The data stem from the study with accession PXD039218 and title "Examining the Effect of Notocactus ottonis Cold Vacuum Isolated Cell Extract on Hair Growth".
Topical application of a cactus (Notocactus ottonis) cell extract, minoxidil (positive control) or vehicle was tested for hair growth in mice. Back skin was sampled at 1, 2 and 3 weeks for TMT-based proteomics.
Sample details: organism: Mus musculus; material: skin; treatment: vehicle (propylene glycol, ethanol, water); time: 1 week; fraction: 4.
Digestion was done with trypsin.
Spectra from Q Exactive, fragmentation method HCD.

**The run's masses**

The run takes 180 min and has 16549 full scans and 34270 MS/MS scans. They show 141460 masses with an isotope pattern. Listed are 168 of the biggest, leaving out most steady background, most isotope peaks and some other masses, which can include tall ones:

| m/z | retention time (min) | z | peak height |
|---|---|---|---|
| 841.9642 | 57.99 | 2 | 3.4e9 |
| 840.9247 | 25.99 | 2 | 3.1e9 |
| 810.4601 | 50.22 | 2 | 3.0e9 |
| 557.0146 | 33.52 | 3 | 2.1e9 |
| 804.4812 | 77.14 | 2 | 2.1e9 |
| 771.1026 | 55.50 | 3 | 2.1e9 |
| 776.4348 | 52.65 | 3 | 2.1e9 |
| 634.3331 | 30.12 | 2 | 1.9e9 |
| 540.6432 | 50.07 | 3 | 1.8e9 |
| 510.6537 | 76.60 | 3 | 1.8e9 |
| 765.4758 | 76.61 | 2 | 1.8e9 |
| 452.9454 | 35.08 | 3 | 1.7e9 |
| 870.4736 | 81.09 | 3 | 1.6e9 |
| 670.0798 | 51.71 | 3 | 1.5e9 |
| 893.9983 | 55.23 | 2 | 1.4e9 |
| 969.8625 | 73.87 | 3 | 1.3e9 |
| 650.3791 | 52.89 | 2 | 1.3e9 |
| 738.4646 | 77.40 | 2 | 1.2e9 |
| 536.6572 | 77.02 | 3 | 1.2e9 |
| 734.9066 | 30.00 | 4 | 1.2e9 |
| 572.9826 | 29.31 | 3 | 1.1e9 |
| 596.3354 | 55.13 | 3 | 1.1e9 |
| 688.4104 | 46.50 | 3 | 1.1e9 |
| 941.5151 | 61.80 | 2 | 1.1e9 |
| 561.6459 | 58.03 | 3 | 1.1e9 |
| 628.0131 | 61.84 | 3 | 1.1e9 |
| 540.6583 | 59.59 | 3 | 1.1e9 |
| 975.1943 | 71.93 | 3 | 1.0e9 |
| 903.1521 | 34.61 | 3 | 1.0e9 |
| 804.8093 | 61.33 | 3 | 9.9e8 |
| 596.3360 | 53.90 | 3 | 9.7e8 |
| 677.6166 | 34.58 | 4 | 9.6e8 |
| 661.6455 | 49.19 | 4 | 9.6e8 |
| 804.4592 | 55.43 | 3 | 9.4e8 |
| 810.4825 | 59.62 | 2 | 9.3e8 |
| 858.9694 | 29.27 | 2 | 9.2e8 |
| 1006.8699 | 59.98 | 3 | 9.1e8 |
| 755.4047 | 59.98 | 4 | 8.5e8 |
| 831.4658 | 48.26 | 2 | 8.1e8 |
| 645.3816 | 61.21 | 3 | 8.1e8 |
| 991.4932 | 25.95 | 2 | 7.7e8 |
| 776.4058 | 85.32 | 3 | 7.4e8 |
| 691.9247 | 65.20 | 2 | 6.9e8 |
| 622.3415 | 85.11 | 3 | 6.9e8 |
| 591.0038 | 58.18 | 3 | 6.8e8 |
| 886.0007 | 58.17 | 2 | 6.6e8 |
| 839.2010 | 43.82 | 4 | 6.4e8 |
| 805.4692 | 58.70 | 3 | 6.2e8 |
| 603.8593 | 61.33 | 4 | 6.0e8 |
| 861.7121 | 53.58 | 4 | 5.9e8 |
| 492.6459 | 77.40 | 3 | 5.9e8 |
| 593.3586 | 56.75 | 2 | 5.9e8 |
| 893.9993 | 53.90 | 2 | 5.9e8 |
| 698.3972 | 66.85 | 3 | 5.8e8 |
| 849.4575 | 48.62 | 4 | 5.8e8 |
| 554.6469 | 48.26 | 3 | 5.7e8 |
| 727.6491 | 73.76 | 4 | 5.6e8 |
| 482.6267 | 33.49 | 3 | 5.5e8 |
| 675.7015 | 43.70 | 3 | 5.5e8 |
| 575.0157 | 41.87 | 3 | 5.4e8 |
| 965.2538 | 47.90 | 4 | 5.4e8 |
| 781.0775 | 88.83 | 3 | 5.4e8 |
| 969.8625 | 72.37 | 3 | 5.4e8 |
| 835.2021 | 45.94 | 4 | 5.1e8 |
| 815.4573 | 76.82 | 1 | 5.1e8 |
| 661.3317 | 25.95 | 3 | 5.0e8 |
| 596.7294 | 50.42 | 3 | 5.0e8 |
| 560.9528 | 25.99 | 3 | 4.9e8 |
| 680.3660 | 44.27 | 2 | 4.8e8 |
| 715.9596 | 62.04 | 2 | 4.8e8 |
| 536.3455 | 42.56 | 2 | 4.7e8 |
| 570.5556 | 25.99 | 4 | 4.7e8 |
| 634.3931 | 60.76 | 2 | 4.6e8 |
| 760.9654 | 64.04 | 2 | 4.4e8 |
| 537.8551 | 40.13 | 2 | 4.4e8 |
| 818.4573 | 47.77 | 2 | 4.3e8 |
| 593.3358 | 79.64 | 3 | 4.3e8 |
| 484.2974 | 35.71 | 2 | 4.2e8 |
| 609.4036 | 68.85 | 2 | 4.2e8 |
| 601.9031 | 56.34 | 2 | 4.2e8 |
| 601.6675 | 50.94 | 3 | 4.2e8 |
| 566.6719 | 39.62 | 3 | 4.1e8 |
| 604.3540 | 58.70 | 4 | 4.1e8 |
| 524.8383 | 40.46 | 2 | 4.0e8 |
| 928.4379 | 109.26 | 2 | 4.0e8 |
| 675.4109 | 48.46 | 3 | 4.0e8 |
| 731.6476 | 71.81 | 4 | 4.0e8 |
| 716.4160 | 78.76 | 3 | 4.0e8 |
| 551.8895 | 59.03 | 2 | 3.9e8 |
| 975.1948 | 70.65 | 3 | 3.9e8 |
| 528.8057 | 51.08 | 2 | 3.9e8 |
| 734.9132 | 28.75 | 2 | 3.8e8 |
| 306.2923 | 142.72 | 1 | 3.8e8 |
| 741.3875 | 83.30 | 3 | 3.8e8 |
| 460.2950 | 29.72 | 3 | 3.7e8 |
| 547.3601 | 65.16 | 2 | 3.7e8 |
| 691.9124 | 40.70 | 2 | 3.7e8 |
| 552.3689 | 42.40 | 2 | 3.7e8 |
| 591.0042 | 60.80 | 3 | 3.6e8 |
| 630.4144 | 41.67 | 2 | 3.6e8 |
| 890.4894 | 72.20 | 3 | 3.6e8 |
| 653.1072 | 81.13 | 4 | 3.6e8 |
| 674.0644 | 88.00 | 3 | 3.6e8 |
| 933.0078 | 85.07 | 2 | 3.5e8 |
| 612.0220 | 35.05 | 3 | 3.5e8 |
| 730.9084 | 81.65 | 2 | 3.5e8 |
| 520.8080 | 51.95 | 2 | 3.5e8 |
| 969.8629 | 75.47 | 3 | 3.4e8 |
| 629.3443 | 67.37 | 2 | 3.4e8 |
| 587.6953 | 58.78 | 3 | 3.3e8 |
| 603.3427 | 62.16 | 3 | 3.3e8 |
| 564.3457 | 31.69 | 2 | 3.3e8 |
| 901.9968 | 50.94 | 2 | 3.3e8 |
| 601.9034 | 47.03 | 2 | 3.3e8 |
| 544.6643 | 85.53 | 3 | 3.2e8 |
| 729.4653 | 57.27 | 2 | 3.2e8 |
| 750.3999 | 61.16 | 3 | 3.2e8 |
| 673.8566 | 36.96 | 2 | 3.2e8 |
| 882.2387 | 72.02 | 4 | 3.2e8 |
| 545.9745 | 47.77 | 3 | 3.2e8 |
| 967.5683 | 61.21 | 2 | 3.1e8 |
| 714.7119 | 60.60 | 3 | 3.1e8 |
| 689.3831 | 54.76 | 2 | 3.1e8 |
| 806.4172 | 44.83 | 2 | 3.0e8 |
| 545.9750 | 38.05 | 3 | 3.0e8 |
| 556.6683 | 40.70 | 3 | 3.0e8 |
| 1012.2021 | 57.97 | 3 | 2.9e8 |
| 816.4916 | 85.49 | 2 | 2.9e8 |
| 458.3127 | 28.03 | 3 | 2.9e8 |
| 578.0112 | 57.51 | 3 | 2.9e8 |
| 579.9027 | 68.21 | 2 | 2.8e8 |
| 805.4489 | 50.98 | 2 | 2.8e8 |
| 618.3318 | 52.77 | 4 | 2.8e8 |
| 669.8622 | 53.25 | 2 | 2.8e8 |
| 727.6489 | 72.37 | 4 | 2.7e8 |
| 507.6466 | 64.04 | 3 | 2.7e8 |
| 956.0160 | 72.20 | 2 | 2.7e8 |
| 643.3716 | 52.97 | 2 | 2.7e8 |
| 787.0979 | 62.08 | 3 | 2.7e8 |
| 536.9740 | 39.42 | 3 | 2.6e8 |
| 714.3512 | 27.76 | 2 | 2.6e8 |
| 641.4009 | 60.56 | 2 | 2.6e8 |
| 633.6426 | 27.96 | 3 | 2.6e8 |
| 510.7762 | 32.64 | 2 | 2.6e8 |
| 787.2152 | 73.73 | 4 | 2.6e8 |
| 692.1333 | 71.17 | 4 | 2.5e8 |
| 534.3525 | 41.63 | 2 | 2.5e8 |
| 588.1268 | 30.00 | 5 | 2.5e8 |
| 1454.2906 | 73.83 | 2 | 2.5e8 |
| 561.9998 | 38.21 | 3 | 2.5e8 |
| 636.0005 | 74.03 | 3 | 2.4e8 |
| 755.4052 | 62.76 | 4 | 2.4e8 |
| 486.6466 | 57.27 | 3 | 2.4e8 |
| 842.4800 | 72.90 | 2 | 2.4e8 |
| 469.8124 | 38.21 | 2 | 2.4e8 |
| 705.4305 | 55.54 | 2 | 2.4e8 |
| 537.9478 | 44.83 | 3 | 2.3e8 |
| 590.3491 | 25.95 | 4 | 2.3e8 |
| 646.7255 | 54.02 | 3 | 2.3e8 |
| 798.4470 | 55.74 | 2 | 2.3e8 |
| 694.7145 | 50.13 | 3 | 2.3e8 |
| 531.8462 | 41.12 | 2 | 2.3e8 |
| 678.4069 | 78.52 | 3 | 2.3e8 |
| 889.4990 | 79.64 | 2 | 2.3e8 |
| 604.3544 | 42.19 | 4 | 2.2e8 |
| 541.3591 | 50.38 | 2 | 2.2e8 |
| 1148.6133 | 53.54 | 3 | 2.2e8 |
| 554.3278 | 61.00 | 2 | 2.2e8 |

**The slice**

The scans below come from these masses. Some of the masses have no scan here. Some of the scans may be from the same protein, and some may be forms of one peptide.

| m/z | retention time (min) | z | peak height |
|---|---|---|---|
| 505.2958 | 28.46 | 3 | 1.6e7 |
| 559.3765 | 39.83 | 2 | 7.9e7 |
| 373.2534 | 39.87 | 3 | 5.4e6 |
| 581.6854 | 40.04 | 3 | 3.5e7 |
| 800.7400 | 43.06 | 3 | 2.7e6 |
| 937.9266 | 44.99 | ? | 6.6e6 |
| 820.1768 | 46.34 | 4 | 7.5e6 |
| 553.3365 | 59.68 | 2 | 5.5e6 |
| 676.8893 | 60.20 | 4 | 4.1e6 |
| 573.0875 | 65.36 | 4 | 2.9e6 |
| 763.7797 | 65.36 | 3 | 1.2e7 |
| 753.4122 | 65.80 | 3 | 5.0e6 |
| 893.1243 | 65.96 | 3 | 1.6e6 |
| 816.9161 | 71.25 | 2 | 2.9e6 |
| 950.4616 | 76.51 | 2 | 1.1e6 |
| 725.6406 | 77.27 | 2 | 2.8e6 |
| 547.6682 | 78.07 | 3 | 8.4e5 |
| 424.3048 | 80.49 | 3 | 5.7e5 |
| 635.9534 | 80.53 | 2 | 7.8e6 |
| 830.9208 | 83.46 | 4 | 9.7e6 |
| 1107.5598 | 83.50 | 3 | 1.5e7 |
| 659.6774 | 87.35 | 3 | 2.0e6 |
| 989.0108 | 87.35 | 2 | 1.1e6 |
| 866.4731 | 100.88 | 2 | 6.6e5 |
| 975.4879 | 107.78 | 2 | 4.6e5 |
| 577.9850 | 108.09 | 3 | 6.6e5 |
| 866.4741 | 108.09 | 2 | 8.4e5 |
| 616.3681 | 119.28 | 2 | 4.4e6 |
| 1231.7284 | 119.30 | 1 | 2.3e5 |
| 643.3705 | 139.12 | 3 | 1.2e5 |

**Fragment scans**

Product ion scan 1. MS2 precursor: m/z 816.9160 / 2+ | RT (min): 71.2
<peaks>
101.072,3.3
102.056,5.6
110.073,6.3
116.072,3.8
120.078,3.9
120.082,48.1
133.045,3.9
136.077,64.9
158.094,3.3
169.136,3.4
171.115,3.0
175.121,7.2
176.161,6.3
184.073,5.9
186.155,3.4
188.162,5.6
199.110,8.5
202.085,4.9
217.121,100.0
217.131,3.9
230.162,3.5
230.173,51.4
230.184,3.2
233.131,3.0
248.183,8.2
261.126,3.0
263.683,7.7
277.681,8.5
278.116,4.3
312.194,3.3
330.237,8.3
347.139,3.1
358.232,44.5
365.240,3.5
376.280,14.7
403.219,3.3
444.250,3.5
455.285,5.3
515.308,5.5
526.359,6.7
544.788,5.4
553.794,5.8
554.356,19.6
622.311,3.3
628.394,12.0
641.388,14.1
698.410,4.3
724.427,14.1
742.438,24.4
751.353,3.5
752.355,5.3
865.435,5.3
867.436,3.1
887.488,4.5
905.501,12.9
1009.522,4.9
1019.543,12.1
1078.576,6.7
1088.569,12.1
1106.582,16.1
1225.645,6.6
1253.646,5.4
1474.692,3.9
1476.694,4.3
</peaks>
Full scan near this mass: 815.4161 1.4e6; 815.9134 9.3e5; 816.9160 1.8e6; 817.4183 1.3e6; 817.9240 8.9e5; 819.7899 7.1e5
Candidates:
1) [+229.1629]-QPVSTYNSFYPT: 99%
Protein: Keratin-associated protein 15-1 (Krtap15-1, Q9QZU5, Mus musculus) (or a close relative)
Matched peaks: immonium Q at 101.072; y1-H2O at 102.056; immonium F at 120.082; immonium Y at 136.077; int(NS-H2O) at 184.073; y2-H2O at 199.110; int(NS) at 202.085; y2 at 217.121; whole tag at 230.173; int(YP-CO) at 233.131; int(YP) at 261.126; int(YN) at 278.116; a1 at 330.237; b1 at 358.232; b2 at 455.285; a3 at 526.359; b3 at 554.356; b4 at 641.388; b5-H2O at 724.427; b5 at 742.438; b6-H2O at 887.488; b6 at 905.501; b7 at 1019.543; b8-H2O at 1088.569; b8 at 1106.582; b9 at 1253.646

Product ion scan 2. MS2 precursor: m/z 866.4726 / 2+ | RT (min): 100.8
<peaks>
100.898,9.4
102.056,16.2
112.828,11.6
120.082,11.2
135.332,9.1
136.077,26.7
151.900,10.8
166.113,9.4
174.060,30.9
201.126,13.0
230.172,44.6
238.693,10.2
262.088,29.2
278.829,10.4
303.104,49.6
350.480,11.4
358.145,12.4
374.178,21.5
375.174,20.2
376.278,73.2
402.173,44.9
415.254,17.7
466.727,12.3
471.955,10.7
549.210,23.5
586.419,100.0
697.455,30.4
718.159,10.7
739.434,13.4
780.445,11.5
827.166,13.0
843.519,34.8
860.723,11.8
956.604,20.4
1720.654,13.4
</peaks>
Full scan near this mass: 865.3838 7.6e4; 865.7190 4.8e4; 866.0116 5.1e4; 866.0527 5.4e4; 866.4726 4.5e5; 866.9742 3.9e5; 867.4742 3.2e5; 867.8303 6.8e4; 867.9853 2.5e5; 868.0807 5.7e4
Candidates:
1) [+42.0106]-MEVM[+15.9949]NLIEQPIK[+229.1629]: 99%
Protein: Junction plakoglobin (Jup, Q02257, Mus musculus)
Matched peaks: immonium E at 102.056; b1 at 174.060; whole tag at 230.172; int(M[+15.9949]N) at 262.088; b2 at 303.104; a3 at 374.178; int(M[+15.9949]NL) at 375.174; y1 at 376.278; b3 at 402.173; b4 at 549.210; y3 at 586.419; y4-NH3 at 697.455; y5 at 843.519; y6 at 956.604

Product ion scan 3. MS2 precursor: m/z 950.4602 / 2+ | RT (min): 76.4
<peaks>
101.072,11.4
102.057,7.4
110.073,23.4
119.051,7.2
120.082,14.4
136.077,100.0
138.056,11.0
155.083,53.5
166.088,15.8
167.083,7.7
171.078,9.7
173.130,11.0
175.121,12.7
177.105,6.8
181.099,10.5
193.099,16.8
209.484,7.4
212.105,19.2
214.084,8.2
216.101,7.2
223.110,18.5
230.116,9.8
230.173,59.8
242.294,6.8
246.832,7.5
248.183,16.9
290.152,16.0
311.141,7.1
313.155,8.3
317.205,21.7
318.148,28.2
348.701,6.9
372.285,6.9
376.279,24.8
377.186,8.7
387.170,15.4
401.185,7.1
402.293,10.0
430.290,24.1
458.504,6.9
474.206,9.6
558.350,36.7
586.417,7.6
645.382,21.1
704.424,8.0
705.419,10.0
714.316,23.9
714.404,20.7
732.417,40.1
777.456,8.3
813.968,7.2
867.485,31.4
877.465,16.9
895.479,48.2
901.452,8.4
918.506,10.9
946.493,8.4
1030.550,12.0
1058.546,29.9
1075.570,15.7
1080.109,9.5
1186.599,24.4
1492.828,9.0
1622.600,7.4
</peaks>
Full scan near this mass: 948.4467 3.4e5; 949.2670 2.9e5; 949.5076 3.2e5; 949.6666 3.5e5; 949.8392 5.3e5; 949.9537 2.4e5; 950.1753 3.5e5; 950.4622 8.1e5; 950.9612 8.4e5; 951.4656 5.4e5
Candidates:
1) [+229.1629]-SIQSSYYQPGYSSGF: 99%
Protein: Keratin-associated protein 15-1 (Krtap15-1, Q9QZU5, Mus musculus) (or a close relative)
Matched peaks: immonium Q at 101.072; immonium F at 120.082; immonium Y at 136.077; int(PG) at 155.083; y1 at 166.088; int(QS) at 216.101; y2 at 223.110; whole tag at 230.173; b1 at 317.205; int(PGY) at 318.148; a2 at 402.293; b2 at 430.290; b3 at 558.350; b4 at 645.382; a5 at 704.424; y7 at 714.316; b5-H2O at 714.404; b5 at 732.417; a6 at 867.485; b6-H2O at 877.465; b6 at 895.479; a7 at 1030.550; b7 at 1058.546; b8 at 1186.599

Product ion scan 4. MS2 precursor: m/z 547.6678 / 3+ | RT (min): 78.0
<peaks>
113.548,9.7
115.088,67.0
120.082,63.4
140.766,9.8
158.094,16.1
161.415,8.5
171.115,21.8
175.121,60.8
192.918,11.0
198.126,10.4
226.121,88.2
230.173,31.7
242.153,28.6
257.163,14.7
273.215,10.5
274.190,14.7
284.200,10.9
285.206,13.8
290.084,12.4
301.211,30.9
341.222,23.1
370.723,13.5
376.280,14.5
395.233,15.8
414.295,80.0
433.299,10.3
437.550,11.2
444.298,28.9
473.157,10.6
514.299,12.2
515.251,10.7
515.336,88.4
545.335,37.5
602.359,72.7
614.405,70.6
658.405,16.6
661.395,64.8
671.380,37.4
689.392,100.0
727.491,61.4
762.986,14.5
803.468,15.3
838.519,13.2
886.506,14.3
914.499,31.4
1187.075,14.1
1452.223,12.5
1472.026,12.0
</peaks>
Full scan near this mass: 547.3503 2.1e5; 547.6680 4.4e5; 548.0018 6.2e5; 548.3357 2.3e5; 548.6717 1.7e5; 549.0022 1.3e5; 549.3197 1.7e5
Candidates:
1) [+229.1629]-ALMGSPQLVAAVVR: 99%
Protein: Junction plakoglobin (Jup, Q02257, Mus musculus)
Matched peaks: y1-NH3 at 158.094; int(VA) at 171.115; y1 at 175.121; int(PQ-CO) at 198.126; int(PQ) at 226.121; whole tag at 230.173; int(QL) at 242.153; y2-NH3 at 257.163; a1 at 273.215; y2 at 274.190; int(LVA) at 284.200; b1 at 301.211; int(QLV) at 341.222; b2 at 414.295; y4 at 444.298; y5 at 515.336; b3 at 545.335; b4 at 602.359; y6 at 614.405; a5 at 661.395; b5-H2O at 671.380; b5 at 689.392; y7 at 727.491; y8-NH3 at 838.519; a7 at 886.506; b7 at 914.499

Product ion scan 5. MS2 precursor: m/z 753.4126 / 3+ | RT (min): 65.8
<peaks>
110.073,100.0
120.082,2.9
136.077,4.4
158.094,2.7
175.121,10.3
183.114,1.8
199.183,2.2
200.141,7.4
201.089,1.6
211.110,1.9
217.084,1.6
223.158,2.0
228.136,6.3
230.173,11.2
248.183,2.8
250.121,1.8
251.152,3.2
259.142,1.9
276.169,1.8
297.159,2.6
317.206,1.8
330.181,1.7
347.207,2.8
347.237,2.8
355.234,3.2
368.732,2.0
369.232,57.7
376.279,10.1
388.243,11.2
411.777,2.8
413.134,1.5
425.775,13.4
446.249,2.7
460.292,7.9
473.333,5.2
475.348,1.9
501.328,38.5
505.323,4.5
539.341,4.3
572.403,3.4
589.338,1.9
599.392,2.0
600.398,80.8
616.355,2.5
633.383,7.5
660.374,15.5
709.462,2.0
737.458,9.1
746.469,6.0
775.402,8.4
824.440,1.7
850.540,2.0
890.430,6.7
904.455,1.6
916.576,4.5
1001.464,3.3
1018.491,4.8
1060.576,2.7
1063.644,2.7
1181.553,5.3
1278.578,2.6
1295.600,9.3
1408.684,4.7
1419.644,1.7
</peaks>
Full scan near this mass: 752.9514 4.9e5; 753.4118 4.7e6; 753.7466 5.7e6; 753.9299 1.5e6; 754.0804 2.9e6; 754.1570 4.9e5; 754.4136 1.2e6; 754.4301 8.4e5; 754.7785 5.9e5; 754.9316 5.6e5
Candidates:
1) [+229.1629]-SAIVHLINYQDDAELATR: 99%
Protein: Junction plakoglobin (Jup, Q02257, Mus musculus)
Matched peaks: immonium H at 110.073; immonium Y at 136.077; y1-NH3 at 158.094; y1 at 175.121; int(IN-CO) at 200.141; int(AE) at 201.089; int(HL-CO) at 223.158; int(IN) at 228.136; whole tag at 230.173; int(HL) at 251.152; y2-NH3 at 259.142; y2 at 276.169; b1 at 317.206; y3-NH3 at 330.181; y3 at 347.207; b5²⁺ at 369.232; b2 at 388.243; b6²⁺ at 425.775; y4 at 460.292; a3 at 473.333; b3 at 501.328; b8²⁺ at 539.341; a4 at 572.403; y5 at 589.338; b4 at 600.398; y6 at 660.374; a5 at 709.462; b5 at 737.458; y7 at 775.402; b6 at 850.540; y8 at 890.430; y9-NH3 at 1001.464; y9 at 1018.491; y10 at 1181.553; y11-NH3 at 1278.578; y11 at 1295.600; y12 at 1408.684

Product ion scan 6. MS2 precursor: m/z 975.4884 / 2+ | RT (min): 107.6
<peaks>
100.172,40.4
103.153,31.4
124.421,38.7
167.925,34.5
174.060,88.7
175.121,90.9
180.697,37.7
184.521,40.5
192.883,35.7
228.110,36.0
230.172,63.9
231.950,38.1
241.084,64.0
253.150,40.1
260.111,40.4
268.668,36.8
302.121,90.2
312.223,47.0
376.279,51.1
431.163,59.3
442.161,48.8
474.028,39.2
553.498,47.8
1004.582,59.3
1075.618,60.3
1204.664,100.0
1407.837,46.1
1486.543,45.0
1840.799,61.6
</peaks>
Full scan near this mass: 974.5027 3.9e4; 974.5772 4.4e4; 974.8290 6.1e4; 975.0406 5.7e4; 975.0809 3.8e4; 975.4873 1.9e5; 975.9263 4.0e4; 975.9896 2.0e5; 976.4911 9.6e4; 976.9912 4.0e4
Candidates:
1) [+42.0106]-MQEDSIEASTSISQLLR: 90%
Protein: Myopalladin (Mypn, Q5DTJ9, Mus musculus)
Matched peaks: b1 at 174.060; y1 at 175.121; b2 at 302.121; b3 at 431.163; y9 at 1004.582; y10 at 1075.618; y11 at 1204.664

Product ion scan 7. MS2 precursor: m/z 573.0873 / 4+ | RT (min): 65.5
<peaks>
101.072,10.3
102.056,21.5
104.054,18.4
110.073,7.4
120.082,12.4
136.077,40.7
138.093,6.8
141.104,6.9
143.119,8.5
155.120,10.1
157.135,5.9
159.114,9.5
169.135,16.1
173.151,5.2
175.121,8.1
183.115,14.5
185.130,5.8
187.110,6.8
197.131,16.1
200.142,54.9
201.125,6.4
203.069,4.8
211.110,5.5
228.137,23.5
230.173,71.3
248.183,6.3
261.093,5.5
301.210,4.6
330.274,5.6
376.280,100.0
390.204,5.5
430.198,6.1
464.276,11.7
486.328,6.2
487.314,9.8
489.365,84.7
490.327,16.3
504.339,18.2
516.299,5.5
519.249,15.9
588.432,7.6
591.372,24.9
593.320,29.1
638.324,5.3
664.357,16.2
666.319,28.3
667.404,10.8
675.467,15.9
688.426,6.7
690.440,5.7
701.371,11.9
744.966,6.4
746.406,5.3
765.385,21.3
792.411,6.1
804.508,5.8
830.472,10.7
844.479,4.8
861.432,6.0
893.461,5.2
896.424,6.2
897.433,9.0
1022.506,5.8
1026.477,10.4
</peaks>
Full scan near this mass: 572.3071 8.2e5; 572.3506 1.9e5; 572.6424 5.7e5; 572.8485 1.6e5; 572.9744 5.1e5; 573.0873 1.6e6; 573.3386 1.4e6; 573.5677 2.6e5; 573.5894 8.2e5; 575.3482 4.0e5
Candidates:
1) NLSDVATK[+229.1629]QEGLESVLK[+229.1629]: 90%
Protein: Junction plakoglobin (Jup, Q02257, Mus musculus)
Matched peaks: immonium Q at 101.072; immonium E at 102.056; a2 at 200.142; b2-NH3 at 211.110; b2 at 228.137; whole tag at 230.173; y1 at 376.280; b4 at 430.198; y2 at 489.365; y3 at 588.432; y4 at 675.467; y5 at 804.508

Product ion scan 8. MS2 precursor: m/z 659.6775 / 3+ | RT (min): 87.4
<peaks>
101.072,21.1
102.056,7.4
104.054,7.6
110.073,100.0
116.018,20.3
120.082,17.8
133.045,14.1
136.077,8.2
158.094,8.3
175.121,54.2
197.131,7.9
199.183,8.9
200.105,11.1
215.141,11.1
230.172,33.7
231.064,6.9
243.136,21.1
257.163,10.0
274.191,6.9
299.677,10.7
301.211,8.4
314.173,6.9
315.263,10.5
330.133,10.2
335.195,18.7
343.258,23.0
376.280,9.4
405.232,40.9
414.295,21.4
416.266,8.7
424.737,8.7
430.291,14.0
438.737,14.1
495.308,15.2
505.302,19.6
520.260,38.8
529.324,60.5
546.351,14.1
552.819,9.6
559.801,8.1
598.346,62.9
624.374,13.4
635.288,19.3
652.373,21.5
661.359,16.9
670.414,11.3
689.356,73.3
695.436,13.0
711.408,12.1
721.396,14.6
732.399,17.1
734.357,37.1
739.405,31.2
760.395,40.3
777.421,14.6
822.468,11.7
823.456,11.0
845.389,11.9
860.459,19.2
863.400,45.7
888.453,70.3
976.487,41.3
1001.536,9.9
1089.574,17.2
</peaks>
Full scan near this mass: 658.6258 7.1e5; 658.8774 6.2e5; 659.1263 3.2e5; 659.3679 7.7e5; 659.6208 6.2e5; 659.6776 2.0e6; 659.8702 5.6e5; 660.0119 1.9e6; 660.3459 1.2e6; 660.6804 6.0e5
Candidates:
1) [+229.1629]-LADC[+57.0215]AQLLEVDDMVR: 99%
Protein: Smoothelin-like protein 1 (Smtnl1, Q99LM3, Mus musculus)
Matched peaks: immonium Q at 101.072; immonium E at 102.056; immonium M at 104.054; immonium C(cam) at 133.045; y1-NH3 at 158.094; y1 at 175.121; int(AQ) at 200.105; int(LE-CO) at 215.141; whole tag at 230.172; int(DD) at 231.064; int(LE) at 243.136; y2-NH3 at 257.163; y2 at 274.191; a1 at 315.263; int(VDD) at 330.133; b1 at 343.258; y3 at 405.232; b2 at 414.295; y4 at 520.260; b3 at 529.324; y5 at 635.288; a4 at 661.359; b4 at 689.356; a5 at 732.399; y6 at 734.357; b5 at 760.395; y7-H2O at 845.389; a6 at 860.459; y7 at 863.400; b6 at 888.453; y8 at 976.487; b7 at 1001.536; y9 at 1089.574

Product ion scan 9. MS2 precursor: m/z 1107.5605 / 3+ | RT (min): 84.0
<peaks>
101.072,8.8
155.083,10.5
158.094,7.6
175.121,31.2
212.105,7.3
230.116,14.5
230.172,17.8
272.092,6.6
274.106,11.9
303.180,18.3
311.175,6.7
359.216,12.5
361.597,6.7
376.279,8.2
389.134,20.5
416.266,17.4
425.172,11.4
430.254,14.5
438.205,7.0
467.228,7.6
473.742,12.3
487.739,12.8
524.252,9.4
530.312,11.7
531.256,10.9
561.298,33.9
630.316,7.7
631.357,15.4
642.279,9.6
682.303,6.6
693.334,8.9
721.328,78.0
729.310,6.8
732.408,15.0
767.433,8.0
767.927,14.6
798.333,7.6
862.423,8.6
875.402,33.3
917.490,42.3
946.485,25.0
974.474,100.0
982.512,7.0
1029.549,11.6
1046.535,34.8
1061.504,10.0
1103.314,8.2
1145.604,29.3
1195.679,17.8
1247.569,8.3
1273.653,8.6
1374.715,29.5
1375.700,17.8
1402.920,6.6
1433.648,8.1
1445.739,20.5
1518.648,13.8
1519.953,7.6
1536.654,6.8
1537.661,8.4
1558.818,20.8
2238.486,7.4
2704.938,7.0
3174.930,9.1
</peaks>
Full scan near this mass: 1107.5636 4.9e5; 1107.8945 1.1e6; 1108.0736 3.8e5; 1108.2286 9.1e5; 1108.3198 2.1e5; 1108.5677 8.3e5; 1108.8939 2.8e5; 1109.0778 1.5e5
Candidates:
1) [+229.1629]-EAMC[+57.0215]PGVSGEDSSLLLATQVEGQTTNLQR: 99%
Protein: Junction plakoglobin (Jup, Q02257, Mus musculus)
Matched peaks: immonium Q at 101.072; int(PG) at 155.083; y1-NH3 at 158.094; y1 at 175.121; int(TQ-H2O) at 212.105; int(TQ) at 230.116; whole tag at 230.172; int(SGE) at 274.106; y2 at 303.180; b1 at 359.216; int(MC[+57.0215]P) at 389.134; y3 at 416.266; b2 at 430.254; y4 at 530.312; b3 at 561.298; y5 at 631.357; a4 at 693.334; b4 at 721.328; y6 at 732.408; b6 at 875.402; y8 at 917.490; b7 at 974.474; y9 at 1046.535; b8 at 1061.504; y10 at 1145.604; b10 at 1247.569; y11 at 1273.653; y12 at 1374.715; y13 at 1445.739; b13-H2O at 1518.648; b13 at 1536.654; b13 13C at 1537.661; y14 at 1558.818

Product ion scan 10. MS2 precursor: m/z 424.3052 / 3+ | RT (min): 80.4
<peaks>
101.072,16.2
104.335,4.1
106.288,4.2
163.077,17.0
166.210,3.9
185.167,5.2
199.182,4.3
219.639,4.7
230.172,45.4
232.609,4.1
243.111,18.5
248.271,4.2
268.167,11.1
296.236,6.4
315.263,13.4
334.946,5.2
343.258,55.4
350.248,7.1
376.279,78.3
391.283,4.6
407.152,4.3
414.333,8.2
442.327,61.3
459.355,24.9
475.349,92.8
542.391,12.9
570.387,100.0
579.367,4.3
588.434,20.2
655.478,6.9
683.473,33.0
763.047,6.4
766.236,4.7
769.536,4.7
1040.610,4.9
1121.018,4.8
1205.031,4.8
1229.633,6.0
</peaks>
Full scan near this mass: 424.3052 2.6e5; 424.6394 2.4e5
Candidates:
1) [+229.1629]-LVQLLVK[+229.1629]: 99%
Protein: Junction plakoglobin (Jup, Q02257, Mus musculus)
Matched peaks: immonium Q at 101.072; whole tag at 230.172; a1 at 315.263; b1 at 343.258; y1 at 376.279; a2 at 414.333; b2 at 442.327; y2 at 475.349; a3 at 542.391; b3 at 570.387; y3 at 588.434; a4 at 655.478; b4 at 683.473

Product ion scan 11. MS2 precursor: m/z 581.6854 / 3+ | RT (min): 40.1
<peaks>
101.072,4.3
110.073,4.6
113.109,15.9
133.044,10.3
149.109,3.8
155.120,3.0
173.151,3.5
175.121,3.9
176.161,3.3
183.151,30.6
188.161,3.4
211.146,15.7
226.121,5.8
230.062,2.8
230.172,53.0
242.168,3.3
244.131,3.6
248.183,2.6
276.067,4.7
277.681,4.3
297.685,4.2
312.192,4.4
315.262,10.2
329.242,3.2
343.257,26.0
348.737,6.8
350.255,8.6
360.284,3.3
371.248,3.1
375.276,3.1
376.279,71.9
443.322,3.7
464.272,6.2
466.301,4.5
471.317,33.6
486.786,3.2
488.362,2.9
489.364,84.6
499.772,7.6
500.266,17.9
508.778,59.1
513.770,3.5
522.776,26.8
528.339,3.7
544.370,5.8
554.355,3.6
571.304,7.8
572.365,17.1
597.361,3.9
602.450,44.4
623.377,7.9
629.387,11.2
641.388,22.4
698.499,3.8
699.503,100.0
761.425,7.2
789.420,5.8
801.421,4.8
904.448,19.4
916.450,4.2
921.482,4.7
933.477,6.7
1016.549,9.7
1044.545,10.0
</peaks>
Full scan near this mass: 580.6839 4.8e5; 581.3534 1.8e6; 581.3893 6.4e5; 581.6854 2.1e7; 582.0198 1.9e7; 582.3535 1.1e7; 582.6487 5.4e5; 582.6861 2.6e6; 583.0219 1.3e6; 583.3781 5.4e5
Candidates:
1) [+229.1629]-RPRNMC[+57.0215]PILK[+229.1629]: 35%
2) something else: 65%
Protein: Uncharacterized protein (Steap2, Q3UR82, Mus musculus), if the peptide is right
Matched peaks: immonium C(cam) at 133.044; int(PI-CO) at 183.151; int(PI) at 211.146; whole tag at 230.172; b2²⁺ at 242.168; y4²⁺ at 350.255; y1 at 376.279; b2-NH3 at 466.301; y2 at 489.364; b6-H2O²⁺ at 513.770; b6²⁺ at 522.776; b7²⁺ at 571.304; y3 at 602.450; y4 at 699.503; a6 at 1016.549; b6 at 1044.545

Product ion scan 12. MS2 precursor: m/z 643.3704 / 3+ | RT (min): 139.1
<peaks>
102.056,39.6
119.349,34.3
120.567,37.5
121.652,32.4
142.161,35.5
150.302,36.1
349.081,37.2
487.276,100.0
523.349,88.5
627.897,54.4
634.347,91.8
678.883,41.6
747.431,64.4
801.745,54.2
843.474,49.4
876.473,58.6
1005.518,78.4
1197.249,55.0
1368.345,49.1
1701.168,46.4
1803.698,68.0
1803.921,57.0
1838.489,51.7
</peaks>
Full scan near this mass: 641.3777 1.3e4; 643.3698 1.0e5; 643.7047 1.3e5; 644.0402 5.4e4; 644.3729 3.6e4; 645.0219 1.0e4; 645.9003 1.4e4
Candidates:
1) [+229.1629]-AADFIEELSSLFK[+229.1629]: 99%
Protein: Myopalladin (Mypn, Q5DTJ9, Mus musculus)
Matched peaks: immonium E at 102.056; b3 at 487.276; y2 at 523.349; b4 at 634.347; b5 at 747.431; b6 at 876.473; b7 at 1005.518

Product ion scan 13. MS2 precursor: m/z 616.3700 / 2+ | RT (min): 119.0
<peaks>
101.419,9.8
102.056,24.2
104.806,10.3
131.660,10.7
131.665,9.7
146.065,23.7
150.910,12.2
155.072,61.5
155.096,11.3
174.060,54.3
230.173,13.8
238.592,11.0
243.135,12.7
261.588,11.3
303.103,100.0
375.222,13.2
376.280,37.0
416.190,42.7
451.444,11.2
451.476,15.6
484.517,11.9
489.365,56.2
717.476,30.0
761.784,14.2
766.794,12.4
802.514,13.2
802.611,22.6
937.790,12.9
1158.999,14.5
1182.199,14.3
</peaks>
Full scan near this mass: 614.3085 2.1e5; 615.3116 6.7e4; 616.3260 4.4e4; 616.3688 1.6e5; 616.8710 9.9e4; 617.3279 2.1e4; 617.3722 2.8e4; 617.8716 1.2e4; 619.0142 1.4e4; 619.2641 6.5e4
Candidates:
1) [+42.0106]-MELVEVLK[+229.1629]: 99%
Protein: NADH dehydrogenase [ubiquinone] 1 alpha subcomplex subunit 12 (Ndufa12, Q7TMF3, Mus musculus)
Matched peaks: immonium E at 102.056; a1 at 146.065; b1 at 174.060; whole tag at 230.173; int(EL) at 243.135; b2 at 303.103; y1 at 376.280; b3 at 416.190; y2 at 489.365; y4 at 717.476

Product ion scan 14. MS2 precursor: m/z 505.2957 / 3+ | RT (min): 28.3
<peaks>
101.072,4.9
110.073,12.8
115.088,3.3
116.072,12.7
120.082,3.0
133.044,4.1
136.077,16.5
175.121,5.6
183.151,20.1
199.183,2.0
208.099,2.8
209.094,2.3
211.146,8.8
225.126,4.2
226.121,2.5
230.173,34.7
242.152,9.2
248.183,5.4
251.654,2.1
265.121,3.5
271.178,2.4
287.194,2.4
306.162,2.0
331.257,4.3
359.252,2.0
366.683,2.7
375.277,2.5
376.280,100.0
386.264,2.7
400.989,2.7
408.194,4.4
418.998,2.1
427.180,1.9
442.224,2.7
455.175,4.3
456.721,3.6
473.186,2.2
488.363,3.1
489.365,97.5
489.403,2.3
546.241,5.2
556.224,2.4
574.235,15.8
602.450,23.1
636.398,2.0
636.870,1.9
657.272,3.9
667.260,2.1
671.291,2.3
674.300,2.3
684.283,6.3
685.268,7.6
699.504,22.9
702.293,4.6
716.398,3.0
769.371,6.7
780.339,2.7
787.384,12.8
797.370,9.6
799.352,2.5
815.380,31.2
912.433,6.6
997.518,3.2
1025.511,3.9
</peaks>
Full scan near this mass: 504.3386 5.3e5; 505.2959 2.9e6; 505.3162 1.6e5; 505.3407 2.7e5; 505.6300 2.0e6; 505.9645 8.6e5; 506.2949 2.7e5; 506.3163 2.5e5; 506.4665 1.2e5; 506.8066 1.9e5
Candidates: none found

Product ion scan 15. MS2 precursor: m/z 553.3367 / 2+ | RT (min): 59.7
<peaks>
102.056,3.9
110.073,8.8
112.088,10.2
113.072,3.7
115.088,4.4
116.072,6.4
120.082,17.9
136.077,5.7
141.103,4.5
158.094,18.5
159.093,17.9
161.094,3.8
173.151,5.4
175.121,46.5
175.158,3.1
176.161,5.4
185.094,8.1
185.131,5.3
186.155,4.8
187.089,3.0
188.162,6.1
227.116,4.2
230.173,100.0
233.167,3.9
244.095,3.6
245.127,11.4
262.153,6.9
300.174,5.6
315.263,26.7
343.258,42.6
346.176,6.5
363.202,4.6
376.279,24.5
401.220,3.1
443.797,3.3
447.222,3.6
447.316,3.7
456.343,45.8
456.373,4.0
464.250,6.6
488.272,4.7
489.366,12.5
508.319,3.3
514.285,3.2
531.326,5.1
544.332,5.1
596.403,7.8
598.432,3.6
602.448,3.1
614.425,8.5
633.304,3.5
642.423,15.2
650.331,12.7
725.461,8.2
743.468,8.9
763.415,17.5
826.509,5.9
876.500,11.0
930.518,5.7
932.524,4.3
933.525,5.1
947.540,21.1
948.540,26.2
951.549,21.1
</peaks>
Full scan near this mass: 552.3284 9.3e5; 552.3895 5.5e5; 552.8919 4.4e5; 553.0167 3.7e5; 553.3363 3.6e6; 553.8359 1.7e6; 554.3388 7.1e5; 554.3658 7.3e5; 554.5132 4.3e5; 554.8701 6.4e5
Candidates:
1) [+229.1629]-LLWTTSR: 99%
Protein: Junction plakoglobin (Jup, Q02257, Mus musculus) (or a close relative)
Matched peaks: immonium R-NH3 at 112.088; y1-NH3 at 158.094; immonium W at 159.093; y1 at 175.121; whole tag at 230.173; y2-NH3 at 245.127; y2 at 262.153; int(LW) at 300.174; a1 at 315.263; b1 at 343.258; y3-NH3 at 346.176; y3 at 363.202; int(LWT) at 401.220; y4-NH3 at 447.222; b2 at 456.343; y4 at 464.250; precursor-H2O²⁺ at 544.332; a3 at 614.425; y5-NH3 at 633.304; b3 at 642.423; y5 at 650.331; b4-H2O at 725.461; b4 at 743.468; y6 at 763.415; b5-H2O at 826.509

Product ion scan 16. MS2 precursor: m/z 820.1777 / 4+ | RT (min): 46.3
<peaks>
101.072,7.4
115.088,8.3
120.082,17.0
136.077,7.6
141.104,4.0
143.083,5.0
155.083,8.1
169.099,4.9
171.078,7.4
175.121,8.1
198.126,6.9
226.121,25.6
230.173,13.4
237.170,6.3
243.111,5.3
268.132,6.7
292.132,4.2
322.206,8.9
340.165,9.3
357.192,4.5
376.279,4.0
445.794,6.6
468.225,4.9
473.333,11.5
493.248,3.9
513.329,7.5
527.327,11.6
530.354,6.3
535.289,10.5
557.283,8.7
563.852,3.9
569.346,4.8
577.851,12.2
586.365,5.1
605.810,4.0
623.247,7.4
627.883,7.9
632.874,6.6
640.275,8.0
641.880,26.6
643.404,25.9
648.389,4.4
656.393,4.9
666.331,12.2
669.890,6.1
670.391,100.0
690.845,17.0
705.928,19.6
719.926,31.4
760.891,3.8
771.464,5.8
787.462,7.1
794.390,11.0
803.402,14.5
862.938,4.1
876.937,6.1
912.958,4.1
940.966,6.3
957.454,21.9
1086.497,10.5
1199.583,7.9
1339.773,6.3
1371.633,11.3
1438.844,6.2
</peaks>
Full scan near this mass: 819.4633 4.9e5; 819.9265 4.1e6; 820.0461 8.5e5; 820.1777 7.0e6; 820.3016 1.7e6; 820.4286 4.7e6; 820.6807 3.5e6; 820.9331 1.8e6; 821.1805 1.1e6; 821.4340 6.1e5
Candidates:
1) [+229.1629]-K[+229.1629]TTTYTQGVPQNQGDLEYQMSTTAR isolated at M+1: 95%
Protein: Junction plakoglobin (Jup, Q02257, Mus musculus)
Matched peaks: immonium Q at 101.072; immonium Y at 136.077; y1 at 175.121; int(PQ-CO) at 198.126; int(PQ) at 226.121; whole tag at 230.173; int(QN) at 243.111; int(YQ) at 292.132; int(PQN) at 340.165; b4²⁺ at 445.794; int(PQNQ) at 468.225; b5²⁺ at 527.327; y5 at 535.289; b6²⁺ at 577.851; b7-H2O²⁺ at 632.874; int(PQNQGD) at 640.275; b7²⁺ at 641.880; y6 at 666.331; b8²⁺ at 670.391; b9²⁺ at 719.926; y7 at 794.390; y8 at 957.454; y9 at 1086.497; y10 at 1199.583; b8 at 1339.773; y12 at 1371.633; b9 at 1438.844

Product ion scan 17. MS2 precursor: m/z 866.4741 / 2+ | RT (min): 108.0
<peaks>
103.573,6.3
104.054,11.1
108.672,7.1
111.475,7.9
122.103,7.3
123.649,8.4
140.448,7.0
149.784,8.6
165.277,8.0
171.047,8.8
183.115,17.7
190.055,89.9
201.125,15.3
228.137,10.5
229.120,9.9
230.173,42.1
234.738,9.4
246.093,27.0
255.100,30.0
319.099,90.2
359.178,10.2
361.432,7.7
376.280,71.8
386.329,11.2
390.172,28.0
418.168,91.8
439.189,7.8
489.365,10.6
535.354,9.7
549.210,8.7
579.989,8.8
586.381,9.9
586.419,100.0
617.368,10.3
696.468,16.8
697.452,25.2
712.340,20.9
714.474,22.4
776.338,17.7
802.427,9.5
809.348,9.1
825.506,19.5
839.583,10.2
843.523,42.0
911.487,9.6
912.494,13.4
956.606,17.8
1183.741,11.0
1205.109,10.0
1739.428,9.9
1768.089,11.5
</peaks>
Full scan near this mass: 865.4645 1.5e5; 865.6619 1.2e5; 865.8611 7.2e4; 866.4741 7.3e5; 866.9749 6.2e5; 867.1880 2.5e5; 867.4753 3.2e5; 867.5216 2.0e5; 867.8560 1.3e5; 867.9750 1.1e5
The same precursor as scan 2, but 7 min later. A modification may sit on another residue here, which would move the fragments between the two sites. Recurring here: scan 2's b4, y1, y3, y5 and y6.
Candidates:
1) [+42.0106]-M[+15.9949]EVMNLIEQPIK[+229.1629]: 99%
Protein: Junction plakoglobin (Jup, Q02257, Mus musculus)
Matched peaks: immonium M at 104.054; b1 at 190.055; int(EV-CO) at 201.125; int(NL) at 228.137; int(EV) at 229.120; whole tag at 230.173; int(MN) at 246.093; b2-CH4SO at 255.100; b2 at 319.099; int(MNL) at 359.178; y1 at 376.280; a3 at 390.172; b3 at 418.168; y2 at 489.365; y7²⁺ at 535.354; b4 at 549.210; y3 at 586.419; y4-H2O at 696.468; y4-NH3 at 697.452; b6-CH4SO at 712.340; y4 at 714.474; b6 at 776.338; y5-H2O at 825.506; y5 at 843.523; y6 at 956.606; y8 at 1183.741

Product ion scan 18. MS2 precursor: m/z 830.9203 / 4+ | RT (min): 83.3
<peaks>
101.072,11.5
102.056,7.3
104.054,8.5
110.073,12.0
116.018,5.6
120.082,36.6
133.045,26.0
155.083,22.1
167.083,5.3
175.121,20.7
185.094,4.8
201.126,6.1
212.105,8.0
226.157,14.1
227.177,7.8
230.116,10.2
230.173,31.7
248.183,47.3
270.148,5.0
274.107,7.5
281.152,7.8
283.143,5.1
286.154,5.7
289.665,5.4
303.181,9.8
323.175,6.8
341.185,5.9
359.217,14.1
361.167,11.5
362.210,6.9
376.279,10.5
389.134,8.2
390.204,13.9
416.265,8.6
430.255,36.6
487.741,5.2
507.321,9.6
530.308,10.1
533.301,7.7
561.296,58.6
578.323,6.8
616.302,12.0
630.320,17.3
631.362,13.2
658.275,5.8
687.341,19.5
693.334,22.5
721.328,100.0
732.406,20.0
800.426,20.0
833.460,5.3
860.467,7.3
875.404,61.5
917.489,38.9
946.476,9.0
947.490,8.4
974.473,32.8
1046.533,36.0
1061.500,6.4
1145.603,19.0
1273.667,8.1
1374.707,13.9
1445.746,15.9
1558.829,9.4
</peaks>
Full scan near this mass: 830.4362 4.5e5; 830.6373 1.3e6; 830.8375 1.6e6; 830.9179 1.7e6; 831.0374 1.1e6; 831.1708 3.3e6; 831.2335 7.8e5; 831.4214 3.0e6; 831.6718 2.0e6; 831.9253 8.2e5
Same neutral mass as scan 9, at another charge. Shared peaks include that scan's y6, y8, y9, y10, y11, y12, y13 and y14.
Candidates:
1) [+229.1629]-EAMC[+57.0215]PGVSGEDSSLLLATQVEGQTTNLQR: 99%
Protein: Junction plakoglobin (Jup, Q02257, Mus musculus)
Matched peaks: immonium Q at 101.072; immonium E at 102.056; immonium M at 104.054; immonium C(cam) at 133.045; int(PG) at 155.083; y1 at 175.121; int(SL) at 201.126; int(TQ-H2O) at 212.105; int(LL) at 227.177; int(TQ) at 230.116; whole tag at 230.173; int(SGE) at 274.107; y2-NH3 at 286.154; y2 at 303.181; int(PGVS) at 341.185; b1 at 359.217; int(MC[+57.0215]P) at 389.134; y3 at 416.265; b2 at 430.255; y4 at 530.308; a3 at 533.301; b3 at 561.296; y5 at 631.362; a4 at 693.334; b4 at 721.328; y6 at 732.406; y7 at 860.467; b6 at 875.404; y8 at 917.489; a7 at 946.476; b7 at 974.473; y9 at 1046.533; b8 at 1061.500; y10 at 1145.603; y11 at 1273.667; y12 at 1374.707; y13 at 1445.746; y14 at 1558.829

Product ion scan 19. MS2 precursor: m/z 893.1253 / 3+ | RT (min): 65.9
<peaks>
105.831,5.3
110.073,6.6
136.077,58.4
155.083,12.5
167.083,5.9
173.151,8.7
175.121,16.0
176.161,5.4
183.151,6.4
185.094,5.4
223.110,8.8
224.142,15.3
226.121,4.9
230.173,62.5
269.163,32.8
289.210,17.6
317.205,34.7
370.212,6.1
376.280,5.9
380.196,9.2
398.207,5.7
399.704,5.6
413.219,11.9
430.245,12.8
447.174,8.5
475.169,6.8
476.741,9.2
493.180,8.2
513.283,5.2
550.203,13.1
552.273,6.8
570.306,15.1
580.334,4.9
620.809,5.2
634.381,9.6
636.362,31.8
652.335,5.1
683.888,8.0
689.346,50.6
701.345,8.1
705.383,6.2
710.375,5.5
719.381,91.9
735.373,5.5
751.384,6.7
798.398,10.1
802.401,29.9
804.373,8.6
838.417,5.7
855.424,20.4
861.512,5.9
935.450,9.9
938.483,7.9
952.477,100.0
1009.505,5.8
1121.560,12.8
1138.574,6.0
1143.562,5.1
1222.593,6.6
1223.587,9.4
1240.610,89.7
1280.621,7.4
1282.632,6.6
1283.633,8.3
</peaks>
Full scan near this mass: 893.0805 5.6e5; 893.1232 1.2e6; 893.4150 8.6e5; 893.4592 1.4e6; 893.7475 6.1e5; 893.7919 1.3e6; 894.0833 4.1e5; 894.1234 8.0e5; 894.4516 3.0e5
Candidates:
1) [+229.1629]-SPWSN[+0.9840]K[+229.1629]YDPPLEDGAMPSAR: 90%
Protein: F-actin-capping protein subunit beta (Capzb, P47757, Mus musculus)
Matched peaks: immonium Y at 136.077; int(PS-H2O) at 167.083; y1 at 175.121; int(PS) at 185.094; whole tag at 230.173; a1 at 289.210; b1 at 317.205; y4-NH3 at 413.219; y4 at 430.245; int(PPLED) at 552.273; b6²⁺ at 580.334; y12²⁺ at 620.809; int(N[+0.9840]K[+229.1629]Y) at 636.362; y7 at 689.346; b8-H2O²⁺ at 710.375; b8²⁺ at 719.381; int(N[+0.9840]K[+229.1629]YD) at 751.384; b5 at 802.401; y8 at 804.373; y15²⁺ at 938.483; y11 at 1143.562; y12-H2O at 1222.593; y12-NH3 at 1223.587; y12 at 1240.610

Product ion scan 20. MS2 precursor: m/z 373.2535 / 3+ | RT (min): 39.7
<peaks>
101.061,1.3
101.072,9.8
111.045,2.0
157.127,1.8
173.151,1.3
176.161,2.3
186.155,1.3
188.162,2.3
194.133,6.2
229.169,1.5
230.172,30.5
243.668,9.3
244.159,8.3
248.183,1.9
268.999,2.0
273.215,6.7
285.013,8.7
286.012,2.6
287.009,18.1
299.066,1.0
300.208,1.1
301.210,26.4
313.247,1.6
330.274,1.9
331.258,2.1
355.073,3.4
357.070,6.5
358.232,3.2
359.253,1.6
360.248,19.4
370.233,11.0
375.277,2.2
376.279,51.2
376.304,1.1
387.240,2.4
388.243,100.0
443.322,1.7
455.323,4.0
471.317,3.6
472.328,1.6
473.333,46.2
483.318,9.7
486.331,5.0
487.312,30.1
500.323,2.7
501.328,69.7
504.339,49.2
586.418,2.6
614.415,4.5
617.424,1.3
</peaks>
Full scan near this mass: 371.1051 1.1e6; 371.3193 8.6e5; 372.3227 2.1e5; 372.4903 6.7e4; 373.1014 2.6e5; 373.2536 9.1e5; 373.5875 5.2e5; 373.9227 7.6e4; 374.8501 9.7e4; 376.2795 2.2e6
Candidates:
1) [+229.1629]-ASLLAGK[+229.1629]: 95%
Protein: Acyl-coenzyme A thioesterase 1 (Acot1, O55137, Mus musculus) (or a close relative)
Matched peaks: whole tag at 230.172; y3-NH3²⁺ at 244.159; a1 at 273.215; b1 at 301.210; y1-NH3 at 359.253; a2 at 360.248; b2-H2O at 370.233; y1 at 376.279; b2 at 388.243; a3 at 473.333; b3-H2O at 483.318; y3-H2O at 486.331; y3-NH3 at 487.312; b3 at 501.328; y3 at 504.339; a4 at 586.418; b4 at 614.415; y4 at 617.424

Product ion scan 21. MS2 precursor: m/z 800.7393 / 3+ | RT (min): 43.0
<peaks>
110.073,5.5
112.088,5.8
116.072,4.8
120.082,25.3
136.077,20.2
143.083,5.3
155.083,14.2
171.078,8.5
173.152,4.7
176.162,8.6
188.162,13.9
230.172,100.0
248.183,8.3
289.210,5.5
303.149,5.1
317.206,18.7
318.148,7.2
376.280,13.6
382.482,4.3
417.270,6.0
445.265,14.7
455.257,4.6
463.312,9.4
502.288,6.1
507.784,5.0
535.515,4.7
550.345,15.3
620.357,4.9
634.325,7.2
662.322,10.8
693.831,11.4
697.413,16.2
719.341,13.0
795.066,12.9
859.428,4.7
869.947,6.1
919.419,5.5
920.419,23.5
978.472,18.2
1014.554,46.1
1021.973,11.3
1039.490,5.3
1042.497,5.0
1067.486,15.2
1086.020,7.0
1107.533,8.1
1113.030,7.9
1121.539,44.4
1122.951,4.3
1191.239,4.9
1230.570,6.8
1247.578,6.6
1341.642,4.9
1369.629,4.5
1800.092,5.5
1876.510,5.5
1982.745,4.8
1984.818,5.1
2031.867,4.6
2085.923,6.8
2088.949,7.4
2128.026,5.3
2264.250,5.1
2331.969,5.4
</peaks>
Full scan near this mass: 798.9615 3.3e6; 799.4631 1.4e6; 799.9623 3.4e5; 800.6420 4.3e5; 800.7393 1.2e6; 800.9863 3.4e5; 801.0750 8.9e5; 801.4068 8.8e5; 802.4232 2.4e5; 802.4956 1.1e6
Candidates:
1) [+229.1629]-SQGC[+57.0215]GSNFYRPGYFSSK[+229.1629]: 99%
Protein: Keratin-associated protein 15-1 (Krtap15-1, Q9QZU5, Mus musculus) (or a close relative)
Matched peaks: immonium R-NH3 at 112.088; immonium F at 120.082; immonium Y at 136.077; int(PG) at 155.083; whole tag at 230.172; a1 at 289.210; b1 at 317.206; int(PGY) at 318.148; y1 at 376.280; a2 at 417.270; b2 at 445.265; y2 at 463.312; b3 at 502.288; y7²⁺ at 507.784; y3 at 550.345; a4 at 634.325; b4 at 662.322; b10²⁺ at 693.831; y4 at 697.413; b5 at 719.341; precursor-NH3³⁺ at 795.066; y13²⁺ at 869.947; b7 at 920.419; y15²⁺ at 978.472; y7 at 1014.554; a8 at 1039.490; y16²⁺ at 1042.497; b8 at 1067.486; b10-NH3 at 1369.629

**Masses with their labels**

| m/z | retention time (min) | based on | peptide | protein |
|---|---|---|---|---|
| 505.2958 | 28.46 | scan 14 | unknown | - |
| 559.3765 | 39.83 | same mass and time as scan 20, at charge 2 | [+229.1629]-ASLLAGK[+229.1629] | Acot1 (or a close relative) |
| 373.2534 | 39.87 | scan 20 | [+229.1629]-ASLLAGK[+229.1629] | Acot1 (or a close relative) |
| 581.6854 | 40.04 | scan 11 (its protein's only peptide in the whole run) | [+229.1629]-RPRNMC[+57.0215]PILK[+229.1629] (only a guess) | Steap2, if the peptide is right (rests on one peptide) |
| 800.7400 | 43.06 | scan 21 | [+229.1629]-SQGC[+57.0215]GSNFYRPGYFSSK[+229.1629] | Krtap15-1 (or a close relative) |
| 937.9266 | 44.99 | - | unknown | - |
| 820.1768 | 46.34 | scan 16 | [+229.1629]-K[+229.1629]TTTYTQGVPQNQGDLEYQMSTTAR isolated at M+1 | Jup |
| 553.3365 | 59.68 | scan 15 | [+229.1629]-LLWTTSR | Jup (or a close relative) |
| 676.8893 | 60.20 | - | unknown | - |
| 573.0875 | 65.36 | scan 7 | NLSDVATK[+229.1629]QEGLESVLK[+229.1629] | Jup |
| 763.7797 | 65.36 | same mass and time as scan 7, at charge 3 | NLSDVATK[+229.1629]QEGLESVLK[+229.1629] | Jup |
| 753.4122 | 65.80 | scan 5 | [+229.1629]-SAIVHLINYQDDAELATR | Jup |
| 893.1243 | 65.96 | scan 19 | [+229.1629]-SPWSN[+0.9840]K[+229.1629]YDPPLEDGAMPSAR | Capzb |
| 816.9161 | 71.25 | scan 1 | [+229.1629]-QPVSTYNSFYPT | Krtap15-1 (or a close relative) |
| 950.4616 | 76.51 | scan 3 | [+229.1629]-SIQSSYYQPGYSSGF | Krtap15-1 (or a close relative) |
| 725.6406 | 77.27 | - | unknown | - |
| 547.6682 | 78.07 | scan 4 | [+229.1629]-ALMGSPQLVAAVVR | Jup |
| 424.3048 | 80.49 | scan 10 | [+229.1629]-LVQLLVK[+229.1629] | Jup |
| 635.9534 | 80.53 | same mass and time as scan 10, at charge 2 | [+229.1629]-LVQLLVK[+229.1629] | Jup |
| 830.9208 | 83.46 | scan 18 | [+229.1629]-EAMC[+57.0215]PGVSGEDSSLLLATQVEGQTTNLQR | Jup |
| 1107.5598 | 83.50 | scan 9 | [+229.1629]-EAMC[+57.0215]PGVSGEDSSLLLATQVEGQTTNLQR | Jup |
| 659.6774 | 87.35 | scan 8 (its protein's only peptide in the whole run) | [+229.1629]-LADC[+57.0215]AQLLEVDDMVR | Smtnl1 (rests on one peptide) |
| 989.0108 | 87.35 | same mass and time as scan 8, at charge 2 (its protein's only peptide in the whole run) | [+229.1629]-LADC[+57.0215]AQLLEVDDMVR | Smtnl1 (rests on one peptide) |
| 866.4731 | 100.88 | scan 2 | [+42.0106]-MEVM[+15.9949]NLIEQPIK[+229.1629] | Jup |
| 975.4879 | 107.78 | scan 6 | [+42.0106]-MQEDSIEASTSISQLLR | Mypn |
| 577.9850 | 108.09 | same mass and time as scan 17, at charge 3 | [+42.0106]-M[+15.9949]EVMNLIEQPIK[+229.1629] | Jup |
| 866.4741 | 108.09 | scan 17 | [+42.0106]-M[+15.9949]EVMNLIEQPIK[+229.1629] | Jup |
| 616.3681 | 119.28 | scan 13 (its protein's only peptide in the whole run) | [+42.0106]-MELVEVLK[+229.1629] | Ndufa12 (rests on one peptide) |
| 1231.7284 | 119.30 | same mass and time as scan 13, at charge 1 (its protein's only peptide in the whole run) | [+42.0106]-MELVEVLK[+229.1629] | Ndufa12 (rests on one peptide) |
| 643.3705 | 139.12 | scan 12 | [+229.1629]-AADFIEELSSLFK[+229.1629] | Mypn |

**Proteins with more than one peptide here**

- Scans 1, 3 and 21: 3 peptides of Keratin-associated protein 15-1 (Krtap15-1, Q9QZU5, Mus musculus). These scans cover residues 21-32 and 114-145 of its 150 residues.
- Scans 2, 4, 5, 7, 9, 10, 15, 16, 17 and 18: 8 peptides of Junction plakoglobin (Jup, Q02257, Mus musculus). These scans cover residues 1-12, 57-81, 87-115, 125-142, 178-191, 327-333, 378-394 and 527-533 of its 745 residues. 1 of the peptides could also come from a close relative.
- Scans 6 and 12: 2 peptides of Myopalladin (Mypn, Q5DTJ9, Mus musculus). These scans cover residues 1-17 and 152-164 of its 1315 residues.